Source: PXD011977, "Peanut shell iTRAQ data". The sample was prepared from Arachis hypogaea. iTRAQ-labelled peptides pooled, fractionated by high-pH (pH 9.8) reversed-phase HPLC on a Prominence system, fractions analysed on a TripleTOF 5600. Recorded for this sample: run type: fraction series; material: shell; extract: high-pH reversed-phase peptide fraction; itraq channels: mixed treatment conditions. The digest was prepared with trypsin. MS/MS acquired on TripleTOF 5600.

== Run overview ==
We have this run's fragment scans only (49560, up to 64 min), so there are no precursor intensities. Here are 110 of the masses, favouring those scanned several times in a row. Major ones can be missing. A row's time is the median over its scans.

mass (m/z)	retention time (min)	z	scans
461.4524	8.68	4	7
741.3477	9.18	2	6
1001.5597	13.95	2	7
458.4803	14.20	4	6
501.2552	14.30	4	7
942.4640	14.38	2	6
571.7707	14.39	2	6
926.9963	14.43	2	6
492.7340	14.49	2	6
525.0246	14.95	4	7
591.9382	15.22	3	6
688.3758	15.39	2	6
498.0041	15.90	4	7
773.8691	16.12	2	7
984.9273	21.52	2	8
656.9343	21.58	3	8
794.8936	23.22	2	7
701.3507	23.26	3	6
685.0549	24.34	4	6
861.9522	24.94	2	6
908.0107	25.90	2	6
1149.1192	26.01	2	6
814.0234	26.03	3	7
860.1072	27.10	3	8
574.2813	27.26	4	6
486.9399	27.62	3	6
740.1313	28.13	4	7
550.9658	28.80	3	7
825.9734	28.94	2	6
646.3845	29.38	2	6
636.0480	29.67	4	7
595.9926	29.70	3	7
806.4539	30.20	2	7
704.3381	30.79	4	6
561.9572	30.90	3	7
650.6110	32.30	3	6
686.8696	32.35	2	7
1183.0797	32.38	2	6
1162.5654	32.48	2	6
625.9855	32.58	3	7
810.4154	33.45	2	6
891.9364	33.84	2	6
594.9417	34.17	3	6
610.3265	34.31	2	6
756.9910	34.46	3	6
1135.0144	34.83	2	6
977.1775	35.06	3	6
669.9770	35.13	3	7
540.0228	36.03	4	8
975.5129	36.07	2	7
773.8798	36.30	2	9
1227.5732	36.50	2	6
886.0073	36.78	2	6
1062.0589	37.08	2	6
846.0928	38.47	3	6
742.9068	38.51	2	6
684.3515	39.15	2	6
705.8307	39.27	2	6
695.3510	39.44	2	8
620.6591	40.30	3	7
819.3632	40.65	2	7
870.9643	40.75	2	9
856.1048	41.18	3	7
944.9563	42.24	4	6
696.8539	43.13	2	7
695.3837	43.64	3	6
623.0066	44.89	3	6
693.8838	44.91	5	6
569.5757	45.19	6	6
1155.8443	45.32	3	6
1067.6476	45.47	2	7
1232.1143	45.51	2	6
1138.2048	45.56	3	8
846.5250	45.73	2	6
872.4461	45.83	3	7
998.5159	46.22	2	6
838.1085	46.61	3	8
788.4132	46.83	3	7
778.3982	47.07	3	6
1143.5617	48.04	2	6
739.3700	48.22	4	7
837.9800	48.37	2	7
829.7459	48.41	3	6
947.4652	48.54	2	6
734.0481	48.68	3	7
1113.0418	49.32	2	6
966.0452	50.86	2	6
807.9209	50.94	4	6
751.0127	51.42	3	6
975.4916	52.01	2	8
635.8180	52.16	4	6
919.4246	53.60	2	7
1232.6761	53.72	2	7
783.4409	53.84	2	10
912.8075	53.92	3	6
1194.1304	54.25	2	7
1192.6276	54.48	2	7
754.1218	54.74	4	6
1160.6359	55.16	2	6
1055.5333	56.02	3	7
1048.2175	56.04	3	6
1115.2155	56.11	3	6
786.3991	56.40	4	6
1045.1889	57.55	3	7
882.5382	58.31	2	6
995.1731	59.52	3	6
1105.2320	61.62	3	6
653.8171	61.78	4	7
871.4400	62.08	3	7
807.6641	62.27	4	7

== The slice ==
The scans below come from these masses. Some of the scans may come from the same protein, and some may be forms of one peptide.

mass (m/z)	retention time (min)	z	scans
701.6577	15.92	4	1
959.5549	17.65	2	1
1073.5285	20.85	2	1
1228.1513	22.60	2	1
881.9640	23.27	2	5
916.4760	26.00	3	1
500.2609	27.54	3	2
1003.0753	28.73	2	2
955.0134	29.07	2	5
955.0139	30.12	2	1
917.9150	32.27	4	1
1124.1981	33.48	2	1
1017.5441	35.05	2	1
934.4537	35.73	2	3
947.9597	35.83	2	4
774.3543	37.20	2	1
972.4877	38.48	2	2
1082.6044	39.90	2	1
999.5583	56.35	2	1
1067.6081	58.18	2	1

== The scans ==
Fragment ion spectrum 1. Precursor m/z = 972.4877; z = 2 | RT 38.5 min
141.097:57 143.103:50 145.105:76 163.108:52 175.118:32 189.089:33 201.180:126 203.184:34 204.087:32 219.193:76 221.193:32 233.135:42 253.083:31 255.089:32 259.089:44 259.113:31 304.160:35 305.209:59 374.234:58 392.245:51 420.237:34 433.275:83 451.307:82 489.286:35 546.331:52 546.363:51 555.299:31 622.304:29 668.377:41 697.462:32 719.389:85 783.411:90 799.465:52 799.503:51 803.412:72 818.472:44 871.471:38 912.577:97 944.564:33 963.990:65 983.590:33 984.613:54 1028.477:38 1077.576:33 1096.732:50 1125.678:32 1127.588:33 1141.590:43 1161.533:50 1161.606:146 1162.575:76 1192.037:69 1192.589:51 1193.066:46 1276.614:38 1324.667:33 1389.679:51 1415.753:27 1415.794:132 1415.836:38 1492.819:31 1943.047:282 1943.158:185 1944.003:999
Best hit: (+304.21)-SYLN(+0.98)GMGIQWSNIR 99%
Peaks accounted for:
1944.003: precursor
1161.606: y10
783.411: b4
803.412: y6
963.990: precursor-17(2+)
305.209: intact tag
1389.679: y12
392.245: b1
1141.590: b8
668.377: b3
1276.614: y11
1028.477: b7
489.286: y4
175.118: y1
555.299: b2

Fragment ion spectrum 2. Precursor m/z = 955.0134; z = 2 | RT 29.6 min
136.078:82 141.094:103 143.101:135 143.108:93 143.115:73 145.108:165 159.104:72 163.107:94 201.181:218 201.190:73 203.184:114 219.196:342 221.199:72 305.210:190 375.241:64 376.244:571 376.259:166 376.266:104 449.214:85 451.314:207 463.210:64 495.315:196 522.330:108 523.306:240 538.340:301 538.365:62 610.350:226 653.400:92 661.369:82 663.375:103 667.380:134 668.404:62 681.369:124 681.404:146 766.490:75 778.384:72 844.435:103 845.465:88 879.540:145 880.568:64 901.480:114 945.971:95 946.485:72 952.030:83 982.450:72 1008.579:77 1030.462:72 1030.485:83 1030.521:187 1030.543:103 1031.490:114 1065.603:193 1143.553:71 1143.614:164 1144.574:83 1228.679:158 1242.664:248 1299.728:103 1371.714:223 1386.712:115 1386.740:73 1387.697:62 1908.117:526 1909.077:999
Best hit: (+304.21)-AFSAYGEIVESK(+304.21) 99%
Peaks accounted for:
376.244: b1
538.340: y2
1242.664: b9
523.306: b2
610.350: b3
1371.714: b10
451.314: y1
495.315: a2
1065.603: y7
305.210: intact tag
1030.521: b7
1143.614: b8
1228.679: y8
681.404: b4
879.540: y5
667.380: y3
901.480: b6
663.375: b4-18
844.435: b5
1299.728: y9
653.400: a4
136.078: Y immonium
1008.579: y6
766.490: y4
1386.740: y10
946.485: precursor-17(2+)

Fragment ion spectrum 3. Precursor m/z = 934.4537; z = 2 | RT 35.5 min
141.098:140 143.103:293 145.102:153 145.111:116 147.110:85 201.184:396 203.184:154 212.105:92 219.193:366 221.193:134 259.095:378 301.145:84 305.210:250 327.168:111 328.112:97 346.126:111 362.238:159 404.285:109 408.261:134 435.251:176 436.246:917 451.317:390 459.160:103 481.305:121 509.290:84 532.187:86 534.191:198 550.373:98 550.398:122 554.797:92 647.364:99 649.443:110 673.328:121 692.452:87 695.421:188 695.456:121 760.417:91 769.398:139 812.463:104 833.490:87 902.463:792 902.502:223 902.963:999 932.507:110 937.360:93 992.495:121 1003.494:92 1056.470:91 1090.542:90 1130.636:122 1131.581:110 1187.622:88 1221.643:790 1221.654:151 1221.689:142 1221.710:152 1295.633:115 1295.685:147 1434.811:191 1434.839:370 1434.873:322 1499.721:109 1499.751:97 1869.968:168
Best hit: (+304.21)-GFGFVTFASEQAM(+15.99)R 90%
Peaks accounted for:
902.963: precursor-64(2+) iso1
902.463: precursor-64(2+)
305.210: intact tag
362.238: b1
481.305: a2
673.328: y6-64
1295.633: y12-64
1131.581: b8
812.463: b5
1056.470: y9
509.290: b2

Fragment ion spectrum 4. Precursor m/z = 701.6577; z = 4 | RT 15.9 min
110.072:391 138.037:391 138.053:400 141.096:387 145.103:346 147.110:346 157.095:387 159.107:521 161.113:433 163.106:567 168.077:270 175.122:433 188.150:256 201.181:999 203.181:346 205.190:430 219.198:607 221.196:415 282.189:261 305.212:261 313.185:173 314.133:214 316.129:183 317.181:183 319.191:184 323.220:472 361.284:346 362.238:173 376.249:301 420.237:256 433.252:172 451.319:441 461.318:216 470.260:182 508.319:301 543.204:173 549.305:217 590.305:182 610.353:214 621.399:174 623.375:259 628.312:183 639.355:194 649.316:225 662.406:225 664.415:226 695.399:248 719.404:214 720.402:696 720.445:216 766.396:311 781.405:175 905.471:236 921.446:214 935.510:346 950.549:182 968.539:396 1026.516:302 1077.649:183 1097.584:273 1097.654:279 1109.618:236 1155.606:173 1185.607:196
Best hit: no confident match

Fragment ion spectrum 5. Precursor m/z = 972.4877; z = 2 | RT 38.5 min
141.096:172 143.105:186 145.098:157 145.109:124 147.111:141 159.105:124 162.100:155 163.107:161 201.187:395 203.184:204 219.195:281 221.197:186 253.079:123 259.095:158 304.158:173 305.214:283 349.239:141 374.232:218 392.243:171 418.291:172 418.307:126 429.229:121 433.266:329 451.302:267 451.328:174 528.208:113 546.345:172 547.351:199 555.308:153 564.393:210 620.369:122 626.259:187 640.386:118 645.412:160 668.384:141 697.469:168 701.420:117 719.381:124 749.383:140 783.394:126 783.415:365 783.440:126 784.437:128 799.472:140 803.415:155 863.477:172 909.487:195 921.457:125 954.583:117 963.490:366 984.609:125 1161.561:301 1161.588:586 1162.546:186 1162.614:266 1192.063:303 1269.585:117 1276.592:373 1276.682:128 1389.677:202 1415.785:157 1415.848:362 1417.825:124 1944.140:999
Same precursor as scan 1 and at about the same time. Shared peaks include scan 1's b1, b2, b3, b4, y6, y10, y11 and y12.
Best hit: (+304.21)-SYLN(+0.98)GMGIQWSNIR 85% or something else 15%
Peaks accounted for:
1161.588: y10
1276.592: y11
963.490: precursor-18(2+)
783.415: b4
305.214: intact tag
1389.677: y12
392.243: b1
803.415: y6
555.308: b2
668.384: b3
640.386: a3

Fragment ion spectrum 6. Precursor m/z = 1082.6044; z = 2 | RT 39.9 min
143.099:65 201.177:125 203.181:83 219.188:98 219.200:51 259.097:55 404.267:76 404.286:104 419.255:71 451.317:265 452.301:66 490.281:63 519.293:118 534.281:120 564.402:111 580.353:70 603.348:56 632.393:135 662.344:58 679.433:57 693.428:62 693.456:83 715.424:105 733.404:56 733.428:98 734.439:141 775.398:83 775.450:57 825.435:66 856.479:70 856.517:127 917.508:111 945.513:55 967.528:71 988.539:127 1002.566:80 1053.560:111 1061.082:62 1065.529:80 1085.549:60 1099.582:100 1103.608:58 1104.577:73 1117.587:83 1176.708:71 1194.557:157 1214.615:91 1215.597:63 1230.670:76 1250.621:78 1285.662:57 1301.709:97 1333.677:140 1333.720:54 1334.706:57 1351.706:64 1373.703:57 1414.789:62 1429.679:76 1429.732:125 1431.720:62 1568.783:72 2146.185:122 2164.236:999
Best hit: (+304.21)-NDAGLAAAELALAVEK(+304.21) 99%
Peaks accounted for:
2164.236: precursor
451.317: y1
988.539: b8
534.281: b2
917.508: b7
1099.582: b9-18
733.428: y4-17
1301.709: b11
1117.587: b9
1230.670: b10
419.255: b1
1176.708: y8
580.353: y2
1414.789: b12
662.344: b4
679.433: y3

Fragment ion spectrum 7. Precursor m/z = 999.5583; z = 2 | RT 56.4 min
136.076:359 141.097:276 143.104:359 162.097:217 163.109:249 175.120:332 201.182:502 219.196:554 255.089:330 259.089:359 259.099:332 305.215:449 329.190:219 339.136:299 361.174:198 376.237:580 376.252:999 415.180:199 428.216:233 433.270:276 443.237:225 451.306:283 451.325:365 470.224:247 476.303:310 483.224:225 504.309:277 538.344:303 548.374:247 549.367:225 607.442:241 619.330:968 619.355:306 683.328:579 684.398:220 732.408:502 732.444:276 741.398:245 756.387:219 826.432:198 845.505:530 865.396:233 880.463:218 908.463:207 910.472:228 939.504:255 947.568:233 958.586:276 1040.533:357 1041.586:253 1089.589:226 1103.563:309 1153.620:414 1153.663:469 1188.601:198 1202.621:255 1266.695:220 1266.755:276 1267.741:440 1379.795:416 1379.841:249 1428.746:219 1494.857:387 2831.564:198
Best hit: (+304.21)-AGADIILTYFALQAAR 99%
Peaks accounted for:
376.252: b1
619.330: b4
845.505: b6
732.408: b5
305.215: intact tag
1379.795: y12
1153.620: y10
1494.857: y13
136.076: Y immonium
1040.533: y9
175.120: y1
476.303: a3
504.309: b3
433.270: b2
958.586: b7
939.504: y8
1041.586: b8-18
428.216: y4-17
483.224: int(TYFA)
1266.695: y11

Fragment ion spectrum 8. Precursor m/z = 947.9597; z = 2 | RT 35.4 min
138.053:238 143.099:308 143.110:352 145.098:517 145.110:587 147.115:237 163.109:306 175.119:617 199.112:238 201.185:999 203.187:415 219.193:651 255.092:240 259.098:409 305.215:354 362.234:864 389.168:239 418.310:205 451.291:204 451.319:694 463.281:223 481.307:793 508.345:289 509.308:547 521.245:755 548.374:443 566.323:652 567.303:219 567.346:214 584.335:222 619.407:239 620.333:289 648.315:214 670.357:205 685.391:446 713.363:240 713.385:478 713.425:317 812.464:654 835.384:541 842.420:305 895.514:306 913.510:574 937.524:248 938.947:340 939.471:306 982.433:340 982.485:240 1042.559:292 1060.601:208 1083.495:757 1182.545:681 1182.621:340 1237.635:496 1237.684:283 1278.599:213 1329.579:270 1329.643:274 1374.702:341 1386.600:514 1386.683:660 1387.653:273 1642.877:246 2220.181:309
Best hit: (+304.21)-GFGFVTFANEQSMR 99%
Peaks accounted for:
362.234: b1
481.307: a2
1083.495: y9
521.245: y4
1182.545: y10
1386.683: y12
812.464: b5
566.323: b3
175.119: y1
913.510: b6
509.308: b2
835.384: y7
713.385: b4
685.391: a4
305.215: intact tag
1374.702: b10
938.947: precursor-18(2+)
982.433: y8
895.514: b6-18
939.471: precursor-17(2+)
1042.559: b7-18
1329.643: y11
1060.601: b7

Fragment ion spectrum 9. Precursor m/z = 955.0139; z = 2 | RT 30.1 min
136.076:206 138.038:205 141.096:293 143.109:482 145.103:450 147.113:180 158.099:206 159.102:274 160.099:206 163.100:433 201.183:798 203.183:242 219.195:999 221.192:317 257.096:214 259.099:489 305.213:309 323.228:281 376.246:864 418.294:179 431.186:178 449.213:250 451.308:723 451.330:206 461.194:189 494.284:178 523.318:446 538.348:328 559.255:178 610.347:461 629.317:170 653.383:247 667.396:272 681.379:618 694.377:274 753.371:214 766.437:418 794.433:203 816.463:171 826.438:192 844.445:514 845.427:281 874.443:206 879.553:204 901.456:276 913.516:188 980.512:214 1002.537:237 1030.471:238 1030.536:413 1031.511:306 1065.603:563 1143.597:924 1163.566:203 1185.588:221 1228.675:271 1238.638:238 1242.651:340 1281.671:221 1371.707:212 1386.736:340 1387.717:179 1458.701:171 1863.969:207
The same precursor as scan 2 and at about the same time. Recurring here: scan 2's b10, y1, y2, y3, y5, y7, y8 and y10.
Best hit: (+304.21)-AFSAYGEIVESK(+304.21) 98%
Peaks accounted for:
1143.597: b8
376.246: b1
451.308: y1
681.379: b4
1065.603: y7
844.445: b5
610.347: b3
523.318: b2
766.437: y4
1030.536: b7
1242.651: b9
1386.736: y10
538.348: y2
305.213: intact tag
901.456: b6
667.396: y3
1228.675: y8
653.383: a4
1281.671: y9-18
1371.707: b10
136.076: Y immonium
879.553: y5
826.438: b5-18
1387.717: y10 iso1
1458.701: b11

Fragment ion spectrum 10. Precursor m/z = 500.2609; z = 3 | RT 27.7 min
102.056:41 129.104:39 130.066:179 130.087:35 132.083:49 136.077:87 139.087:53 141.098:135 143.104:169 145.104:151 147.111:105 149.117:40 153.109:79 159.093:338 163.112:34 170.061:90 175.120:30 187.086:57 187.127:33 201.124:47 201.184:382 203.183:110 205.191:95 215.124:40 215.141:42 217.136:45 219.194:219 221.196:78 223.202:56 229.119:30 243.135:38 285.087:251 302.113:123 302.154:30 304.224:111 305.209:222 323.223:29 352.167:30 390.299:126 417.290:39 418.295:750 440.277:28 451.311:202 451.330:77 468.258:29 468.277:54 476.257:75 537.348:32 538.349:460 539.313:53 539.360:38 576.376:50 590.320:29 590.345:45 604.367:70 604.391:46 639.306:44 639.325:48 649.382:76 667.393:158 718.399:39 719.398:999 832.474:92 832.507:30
Best hit: (+304.21)-YASSFYGPFR 90%
Peaks accounted for:
305.209: intact tag
136.077: Y immonium
476.257: y4
468.277: b1
539.313: b2
639.325: y5
175.120: y1
440.277: a1

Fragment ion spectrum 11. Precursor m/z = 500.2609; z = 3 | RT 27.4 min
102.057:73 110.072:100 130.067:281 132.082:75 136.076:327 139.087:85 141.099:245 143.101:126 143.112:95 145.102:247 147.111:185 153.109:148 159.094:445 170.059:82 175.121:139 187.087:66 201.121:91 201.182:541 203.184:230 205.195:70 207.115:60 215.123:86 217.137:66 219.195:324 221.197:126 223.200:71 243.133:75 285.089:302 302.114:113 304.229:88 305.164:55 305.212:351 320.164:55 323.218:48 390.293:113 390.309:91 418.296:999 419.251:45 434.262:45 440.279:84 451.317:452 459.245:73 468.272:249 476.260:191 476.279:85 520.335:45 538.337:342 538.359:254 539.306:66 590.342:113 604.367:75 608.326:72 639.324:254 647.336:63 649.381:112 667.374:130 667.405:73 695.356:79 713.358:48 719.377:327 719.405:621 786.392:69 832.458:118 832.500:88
The same precursor as scan 10 and at about the same time. The peaks in common include that scan's b1, b2, y1, y4 and y5.
Best hit: (+304.21)-YASSFYGPFR 99%
Peaks accounted for:
305.212: intact tag
136.076: Y immonium
639.324: y5
468.272: b1
476.260: y4
175.121: y1
440.279: a1
695.356: b4-18
459.245: y4-17
608.326: b3-18
786.392: y6
539.306: b2
320.164: y5(2+)
305.164: y2-17
713.358: b4
419.251: y3

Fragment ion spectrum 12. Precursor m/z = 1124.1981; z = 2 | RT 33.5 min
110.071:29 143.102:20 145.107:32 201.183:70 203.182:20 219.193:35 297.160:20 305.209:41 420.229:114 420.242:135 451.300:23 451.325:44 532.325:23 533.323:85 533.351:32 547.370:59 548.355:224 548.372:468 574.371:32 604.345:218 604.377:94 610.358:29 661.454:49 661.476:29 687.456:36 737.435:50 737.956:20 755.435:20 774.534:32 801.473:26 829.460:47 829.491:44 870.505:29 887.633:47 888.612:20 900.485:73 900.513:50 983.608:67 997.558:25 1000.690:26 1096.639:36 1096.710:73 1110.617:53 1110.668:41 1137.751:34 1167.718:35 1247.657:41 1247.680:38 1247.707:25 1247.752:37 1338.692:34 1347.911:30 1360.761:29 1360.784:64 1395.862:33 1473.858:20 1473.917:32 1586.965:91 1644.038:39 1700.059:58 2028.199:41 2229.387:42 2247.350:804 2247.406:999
Best hit: (+304.21)-DIAPQAPIHILIIPK(+304.21) 50% or (+304.21)-DIAPQAPIHILLIPK(+304.21) 50%
The I/L forms fit the peaks equally well.
Fragments explained for the first candidate:
2247.406: precursor
548.372: y2
604.345: b3
420.242: b1
1586.965: b12
533.323: b2
1360.784: b10
1700.059: b13
900.513: b6
737.435: b11(2+)
661.454: y3
829.460: b5
887.633: y5
451.325: y1
305.209: intact tag
1110.668: b8
1644.038: y12
687.456: int(PIHILI)
1137.751: y7
774.534: y4
574.371: int(PIHIL)
1347.911: y9
110.071: H immonium
1000.690: y6
801.473: a5
1247.707: b9
997.558: b7
297.160: int(APQ)
1473.858: b11

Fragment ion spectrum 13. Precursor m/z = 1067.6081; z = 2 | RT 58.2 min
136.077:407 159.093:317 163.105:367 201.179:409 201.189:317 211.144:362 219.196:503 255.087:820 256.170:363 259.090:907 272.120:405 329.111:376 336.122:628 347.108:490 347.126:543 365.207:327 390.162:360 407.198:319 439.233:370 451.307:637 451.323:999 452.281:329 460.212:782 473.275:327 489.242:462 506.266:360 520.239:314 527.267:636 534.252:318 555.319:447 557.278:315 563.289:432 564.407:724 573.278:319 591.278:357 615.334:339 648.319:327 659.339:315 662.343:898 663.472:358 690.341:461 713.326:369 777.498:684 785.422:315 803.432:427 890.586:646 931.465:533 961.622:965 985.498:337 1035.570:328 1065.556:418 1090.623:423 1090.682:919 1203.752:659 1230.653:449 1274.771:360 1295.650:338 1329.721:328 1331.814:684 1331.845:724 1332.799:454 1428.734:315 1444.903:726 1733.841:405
Best hit: YDGVVGVLGAIEAINVLK(+304.21) 99%
Peaks accounted for:
451.323: y1
961.622: y6
1090.682: y7
662.343: a7
1444.903: y11
564.407: y2
777.498: y4
1331.814: y10
1203.752: y8
890.586: y5
336.122: b3
931.465: b10
690.341: b7
1332.799: y10 iso1
563.289: a6
803.432: b8
136.077: Y immonium
272.120: int(DGV)
506.266: a5
1274.771: y9
663.472: y3
591.278: b6
573.278: b6-18
534.252: b5
785.422: b8-18

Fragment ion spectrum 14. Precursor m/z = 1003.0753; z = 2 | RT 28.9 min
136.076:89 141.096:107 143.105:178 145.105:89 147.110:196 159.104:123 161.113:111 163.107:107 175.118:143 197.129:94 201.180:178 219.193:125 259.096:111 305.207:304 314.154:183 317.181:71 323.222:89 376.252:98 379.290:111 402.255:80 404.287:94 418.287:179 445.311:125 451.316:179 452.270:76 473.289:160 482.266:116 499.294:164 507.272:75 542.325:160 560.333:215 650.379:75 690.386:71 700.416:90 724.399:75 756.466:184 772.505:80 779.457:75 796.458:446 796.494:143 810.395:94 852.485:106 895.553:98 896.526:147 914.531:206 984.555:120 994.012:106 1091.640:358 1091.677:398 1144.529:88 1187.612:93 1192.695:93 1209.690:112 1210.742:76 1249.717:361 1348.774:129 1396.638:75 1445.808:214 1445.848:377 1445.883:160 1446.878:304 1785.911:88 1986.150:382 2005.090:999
Best hit: (+304.21)-PASPVGTPVVPSLPLNR 99%
Peaks accounted for:
796.458: y7
1445.848: y14
1249.717: y12
1091.640: y10
305.207: intact tag
560.333: b3
914.531: b7
756.466: b5
499.294: y4
473.289: b2
542.325: b3-18
896.526: b7-18
175.118: y1
1348.774: y13
445.311: a2
482.266: y4-17
1209.690: b10
895.553: y8
1192.695: y11
402.255: b1
779.457: y7-17

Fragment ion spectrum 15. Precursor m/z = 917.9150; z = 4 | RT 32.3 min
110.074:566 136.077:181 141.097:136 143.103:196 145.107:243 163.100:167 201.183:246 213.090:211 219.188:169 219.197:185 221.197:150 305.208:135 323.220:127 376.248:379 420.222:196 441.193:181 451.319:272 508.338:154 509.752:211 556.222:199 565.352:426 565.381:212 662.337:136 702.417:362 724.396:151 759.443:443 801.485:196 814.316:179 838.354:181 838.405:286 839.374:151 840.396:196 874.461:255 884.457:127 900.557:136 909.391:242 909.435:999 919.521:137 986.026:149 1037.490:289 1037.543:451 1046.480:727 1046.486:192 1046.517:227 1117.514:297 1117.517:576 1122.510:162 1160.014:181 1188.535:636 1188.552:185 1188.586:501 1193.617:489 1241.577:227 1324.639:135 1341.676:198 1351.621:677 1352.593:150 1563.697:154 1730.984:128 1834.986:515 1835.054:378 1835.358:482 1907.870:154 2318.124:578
Best hit: (+304.21)-ASMEDAHAAYPDLDDSTSFFGVYDGHGGK(+304.21) 99%
Peaks accounted for:
909.435: b6
1351.621: b10
2318.124: y19
1117.517: b8
110.074: H immonium
1193.617: y9
1037.543: y7
759.443: y5
565.352: y3
376.248: b1
702.417: y4
838.405: b5
451.319: y1
874.461: y6
213.090: int(PD)
556.222: int(PDLDD)
1046.486: b7
1188.552: b9
136.077: Y immonium
441.193: int(PDLD)
508.338: y2
1563.697: b12
662.337: y10-17(2+)
305.208: intact tag

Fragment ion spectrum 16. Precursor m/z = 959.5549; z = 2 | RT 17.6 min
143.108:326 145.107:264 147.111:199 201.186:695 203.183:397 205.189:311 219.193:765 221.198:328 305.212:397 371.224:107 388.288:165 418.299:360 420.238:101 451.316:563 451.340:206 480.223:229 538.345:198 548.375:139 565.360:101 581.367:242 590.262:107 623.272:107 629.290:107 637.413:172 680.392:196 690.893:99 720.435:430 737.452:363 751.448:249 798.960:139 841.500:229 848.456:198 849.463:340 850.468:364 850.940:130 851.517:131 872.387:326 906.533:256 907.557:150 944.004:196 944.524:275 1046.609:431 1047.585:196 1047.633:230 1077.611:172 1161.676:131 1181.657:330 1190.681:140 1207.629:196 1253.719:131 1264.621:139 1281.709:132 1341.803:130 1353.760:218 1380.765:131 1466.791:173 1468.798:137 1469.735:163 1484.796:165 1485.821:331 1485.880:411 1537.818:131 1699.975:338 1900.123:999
Best hit: (+304.21)-LYRPGSVGFVSK(+304.21) 99%
Peaks accounted for:
451.316: y1
720.435: b3-17
305.212: intact tag
737.452: b3
418.299: b1
1181.657: y9
581.367: b2
841.500: y5
538.345: y2
1077.611: b7
637.413: y3
1281.709: b9
1253.719: a9
1380.765: b10
690.893: b10(2+)

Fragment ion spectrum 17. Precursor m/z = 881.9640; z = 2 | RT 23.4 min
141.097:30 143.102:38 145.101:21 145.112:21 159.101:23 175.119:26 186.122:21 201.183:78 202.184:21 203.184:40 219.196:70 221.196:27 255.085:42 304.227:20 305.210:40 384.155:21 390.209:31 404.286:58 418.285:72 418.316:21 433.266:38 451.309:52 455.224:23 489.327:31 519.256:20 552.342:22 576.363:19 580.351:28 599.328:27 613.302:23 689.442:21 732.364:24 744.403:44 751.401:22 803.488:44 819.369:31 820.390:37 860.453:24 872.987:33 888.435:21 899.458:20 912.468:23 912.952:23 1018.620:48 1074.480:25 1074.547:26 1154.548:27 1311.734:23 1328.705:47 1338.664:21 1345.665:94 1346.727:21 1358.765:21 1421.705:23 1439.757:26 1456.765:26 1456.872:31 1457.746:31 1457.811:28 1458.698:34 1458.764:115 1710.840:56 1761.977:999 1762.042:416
Best hit: (+304.21)-LASINVENVETNR 90%
Peaks accounted for:
1345.665: y12
418.285: b1
803.488: b5
305.210: intact tag
872.987: precursor-18(2+)
489.327: b2
390.209: y3
1457.746: b11-18 iso1
1457.811: b11-17
175.119: y1
1456.765: b11-18
732.364: y6
689.442: b4
519.256: y4
576.363: b3

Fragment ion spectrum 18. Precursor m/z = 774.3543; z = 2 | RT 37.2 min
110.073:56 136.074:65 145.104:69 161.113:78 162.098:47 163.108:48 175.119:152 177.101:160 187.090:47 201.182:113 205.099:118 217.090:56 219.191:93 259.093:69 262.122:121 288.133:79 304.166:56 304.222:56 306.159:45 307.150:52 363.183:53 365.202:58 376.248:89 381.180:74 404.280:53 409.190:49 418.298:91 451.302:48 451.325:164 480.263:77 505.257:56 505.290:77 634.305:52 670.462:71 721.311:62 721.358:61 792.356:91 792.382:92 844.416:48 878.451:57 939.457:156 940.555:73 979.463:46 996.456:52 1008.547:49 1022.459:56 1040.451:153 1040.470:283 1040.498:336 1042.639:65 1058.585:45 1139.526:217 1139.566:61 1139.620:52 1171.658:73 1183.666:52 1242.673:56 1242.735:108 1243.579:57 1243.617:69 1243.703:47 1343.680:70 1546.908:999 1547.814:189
Best hit: GFGFVTFASEQAMR 99%
Peaks accounted for:
1040.470: y9
177.101: a2
939.457: y8
175.119: y1
262.122: b3
205.099: b2
792.356: y7
1343.680: y12
721.311: y6
1139.566: y10
1022.459: y9-18
304.166: int(GFV)
505.257: y4
634.305: y5
409.190: b4
187.090: b2-18
306.159: y2

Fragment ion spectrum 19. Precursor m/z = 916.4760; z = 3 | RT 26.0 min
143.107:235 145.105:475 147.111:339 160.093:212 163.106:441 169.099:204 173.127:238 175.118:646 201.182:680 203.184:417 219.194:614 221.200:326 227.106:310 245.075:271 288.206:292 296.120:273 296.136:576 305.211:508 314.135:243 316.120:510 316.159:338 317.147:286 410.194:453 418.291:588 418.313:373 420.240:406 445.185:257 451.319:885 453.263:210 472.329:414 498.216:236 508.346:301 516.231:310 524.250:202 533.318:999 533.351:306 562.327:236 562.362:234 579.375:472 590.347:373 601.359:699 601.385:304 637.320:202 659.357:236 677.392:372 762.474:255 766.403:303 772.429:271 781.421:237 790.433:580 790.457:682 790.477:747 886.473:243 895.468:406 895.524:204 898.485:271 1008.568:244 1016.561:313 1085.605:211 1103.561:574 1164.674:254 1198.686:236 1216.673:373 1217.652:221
Best hit: (+304.21)-LN(+0.98)GSLPESLPSGPANINSDQK(+304.21) 98%
Peaks accounted for:
533.318: b2
451.319: y1
790.457: b5
418.291: b1
1103.561: b8
305.211: intact tag
579.375: y2
895.468: y5
590.347: b3
1216.673: b9
677.392: b4
1016.561: b7
766.403: y12(2+)
296.120: int(PES-18)
772.429: b5-18
762.474: a5
1008.568: y6
314.135: int(PES)
781.421: y4
659.357: b4-18
1198.686: b9-18
562.362: a3
1085.605: b8-18
524.250: int(PSGPAN)
637.320: y9-17(2+)

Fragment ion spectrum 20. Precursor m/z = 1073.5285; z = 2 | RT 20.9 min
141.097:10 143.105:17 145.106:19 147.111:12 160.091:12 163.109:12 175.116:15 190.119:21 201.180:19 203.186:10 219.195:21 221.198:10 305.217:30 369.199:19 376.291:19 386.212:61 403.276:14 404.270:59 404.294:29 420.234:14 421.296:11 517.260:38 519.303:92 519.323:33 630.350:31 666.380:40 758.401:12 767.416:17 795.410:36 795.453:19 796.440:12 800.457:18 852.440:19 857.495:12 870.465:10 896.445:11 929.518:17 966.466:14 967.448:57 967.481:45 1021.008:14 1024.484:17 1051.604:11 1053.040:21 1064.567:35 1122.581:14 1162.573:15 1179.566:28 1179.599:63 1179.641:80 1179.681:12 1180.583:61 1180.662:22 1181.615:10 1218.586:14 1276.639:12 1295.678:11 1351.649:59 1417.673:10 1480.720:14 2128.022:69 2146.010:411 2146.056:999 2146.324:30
Best hit: (+304.21)-VDFEGN(+0.98)GGHAGAVLMPNR 98%
Peaks accounted for:
2146.056: precursor
519.303: b2
1179.599: y12
386.212: y3
1180.583: y12 iso1
404.270: b1
1351.649: y14
967.481: b6
666.380: b3
517.260: y4
795.410: b4
1064.567: precursor-18(2+)
630.350: y5
305.217: intact tag
369.199: y3-17
376.291: a1
852.440: b5
800.457: y7
1024.484: b7
767.416: a4
175.116: y1
1162.573: y12-17
1122.581: y11
1218.586: b9
1480.720: y15
857.495: y8
1417.673: b12

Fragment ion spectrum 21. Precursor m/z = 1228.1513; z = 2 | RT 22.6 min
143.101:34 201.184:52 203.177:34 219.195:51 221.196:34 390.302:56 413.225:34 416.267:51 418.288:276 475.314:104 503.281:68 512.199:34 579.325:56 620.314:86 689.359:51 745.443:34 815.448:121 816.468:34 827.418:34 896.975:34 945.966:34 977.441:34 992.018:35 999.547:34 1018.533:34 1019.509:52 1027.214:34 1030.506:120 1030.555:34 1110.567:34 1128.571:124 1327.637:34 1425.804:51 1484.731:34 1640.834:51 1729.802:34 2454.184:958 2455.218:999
Best hit: (+304.21)-IGPNEPSELAIHENAYGLAR 90%
Peaks accounted for:
418.288: b1
1128.571: b8
815.448: b5
1030.506: y9
475.314: b2
390.302: a1
579.325: y5
1019.509: y19(2+)
1425.804: b11
416.267: y4
1640.834: y15
1110.567: b8-18
999.547: b7

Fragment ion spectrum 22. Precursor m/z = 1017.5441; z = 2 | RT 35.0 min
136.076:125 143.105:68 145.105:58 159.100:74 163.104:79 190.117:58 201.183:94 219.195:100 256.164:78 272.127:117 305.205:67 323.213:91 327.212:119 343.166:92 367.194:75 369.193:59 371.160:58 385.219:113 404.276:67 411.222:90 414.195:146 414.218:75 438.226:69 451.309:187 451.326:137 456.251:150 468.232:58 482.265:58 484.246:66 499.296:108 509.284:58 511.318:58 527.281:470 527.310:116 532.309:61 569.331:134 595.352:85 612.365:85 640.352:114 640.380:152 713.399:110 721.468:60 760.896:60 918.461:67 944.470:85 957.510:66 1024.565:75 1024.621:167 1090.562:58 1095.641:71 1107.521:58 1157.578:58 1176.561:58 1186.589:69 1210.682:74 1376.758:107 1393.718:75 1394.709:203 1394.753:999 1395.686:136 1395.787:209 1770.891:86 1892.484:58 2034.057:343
Best hit: EAALAAIPSDAPTIFDK(+304.21) 99%
Peaks accounted for:
1394.753: y10
527.281: b6
1024.621: y6
640.380: b7
456.251: b5
451.326: y1
327.212: int(AALA)
272.127: b3
640.352: y9-18(2+)
385.219: b4
713.399: y3
499.296: a6
1376.758: y10-18
256.164: int(AAL)
367.194: b4-18
1210.682: y8
1095.641: y7
438.226: b5-18
371.160: int(PSDA)
509.284: b6-18

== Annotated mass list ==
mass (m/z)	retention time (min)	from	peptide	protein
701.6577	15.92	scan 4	unlabelled	-
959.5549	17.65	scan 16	(+304.21)-LYRPGSVGFVSK(+304.21)	ATP citrate synthase (A0A445AWL1)
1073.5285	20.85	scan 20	(+304.21)-VDFEGN(+0.98)GGHAGAVLMPNR	Ureidoglycolate hydrolase (A0A444XQR9)
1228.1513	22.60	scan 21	(+304.21)-IGPNEPSELAIHENAYGLAR	Fructose-bisphosphate aldolase (A0A444YP93)
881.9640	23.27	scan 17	(+304.21)-LASINVENVETNR	Fructose-bisphosphate aldolase (A0A444YP93)
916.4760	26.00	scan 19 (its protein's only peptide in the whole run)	(+304.21)-LN(+0.98)GSLPESLPSGPANINSDQK(+304.21)	Protein KAKU4 (A0A444XYE4) (rests on one peptide)
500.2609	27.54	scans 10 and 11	(+304.21)-YASSFYGPFR	Delta-aminolevulinic acid dehydratase (A0A445CA05)
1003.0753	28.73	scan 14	(+304.21)-PASPVGTPVVPSLPLNR	Delta-aminolevulinic acid dehydratase (A0A445CA05)
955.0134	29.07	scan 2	(+304.21)-AFSAYGEIVESK(+304.21)	RRM domain-containing protein (A0A445A903)
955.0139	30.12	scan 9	(+304.21)-AFSAYGEIVESK(+304.21)	RRM domain-containing protein (A0A445A903)
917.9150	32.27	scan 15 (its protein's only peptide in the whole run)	(+304.21)-ASMEDAHAAYPDLDDSTSFFGVYDGHGGK(+304.21)	protein-serine/threonine phosphatase (A0A6B9V2J6) (rests on one peptide)
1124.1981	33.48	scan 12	(+304.21)-DIAPQAPIHILIIPK(+304.21) (I or L uncertain)	HIT domain-containing protein (A0A444YQD7)
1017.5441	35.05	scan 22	EAALAAIPSDAPTIFDK(+304.21)	HIT domain-containing protein (A0A444YQD7)
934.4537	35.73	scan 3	(+304.21)-GFGFVTFASEQAM(+15.99)R	RRM domain-containing protein (A0A445A903)
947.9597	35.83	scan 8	(+304.21)-GFGFVTFANEQSMR	a variant or close relative of RRM domain-containing protein (A0A445A903)
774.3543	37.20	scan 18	GFGFVTFASEQAMR	RRM domain-containing protein (A0A445A903)
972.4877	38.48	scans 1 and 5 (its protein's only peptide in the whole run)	(+304.21)-SYLN(+0.98)GMGIQWSNIR	Methyltransferase (A0A445B4Z9) (rests on one peptide)
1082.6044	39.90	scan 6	(+304.21)-NDAGLAAAELALAVEK(+304.21)	Ureidoglycolate hydrolase (A0A444XQR9)
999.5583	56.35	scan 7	(+304.21)-AGADIILTYFALQAAR	Delta-aminolevulinic acid dehydratase (A0A445CA05)
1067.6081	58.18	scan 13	YDGVVGVLGAIEAINVLK(+304.21)	Ureidoglycolate hydrolase (A0A444XQR9)

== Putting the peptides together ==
- Scans 2, 3, 8, 9 and 18: 3 peptides of RRM domain-containing protein (Ahy_B03g068103, A0A445A903) or of its close relatives.
- Scans 6, 13 and 20: 3 peptides of Ureidoglycolate hydrolase (Ahy_B09g097930, A0A444XQR9). These scans cover residues 176-193 and 308-341 of its 502 residues.
- Scans 7, 10, 11 and 14: 3 peptides of Delta-aminolevulinic acid dehydratase (Ahy_A07g033747, A0A445CA05). These scans cover residues 101-117, 310-319 and 419-434 of its 441 residues.
- Scans 12 and 22: 2 peptides of HIT domain-containing protein (Ahy_B06g083784, A0A444YQD7). These scans cover residues 6-22 and 44-58 of its 129 residues.
- Scans 17 and 21: 2 peptides of Fructose-bisphosphate aldolase (Ahy_B06g083092, A0A444YP93). These scans cover residues 40-52 and 149-168 of its 358 residues.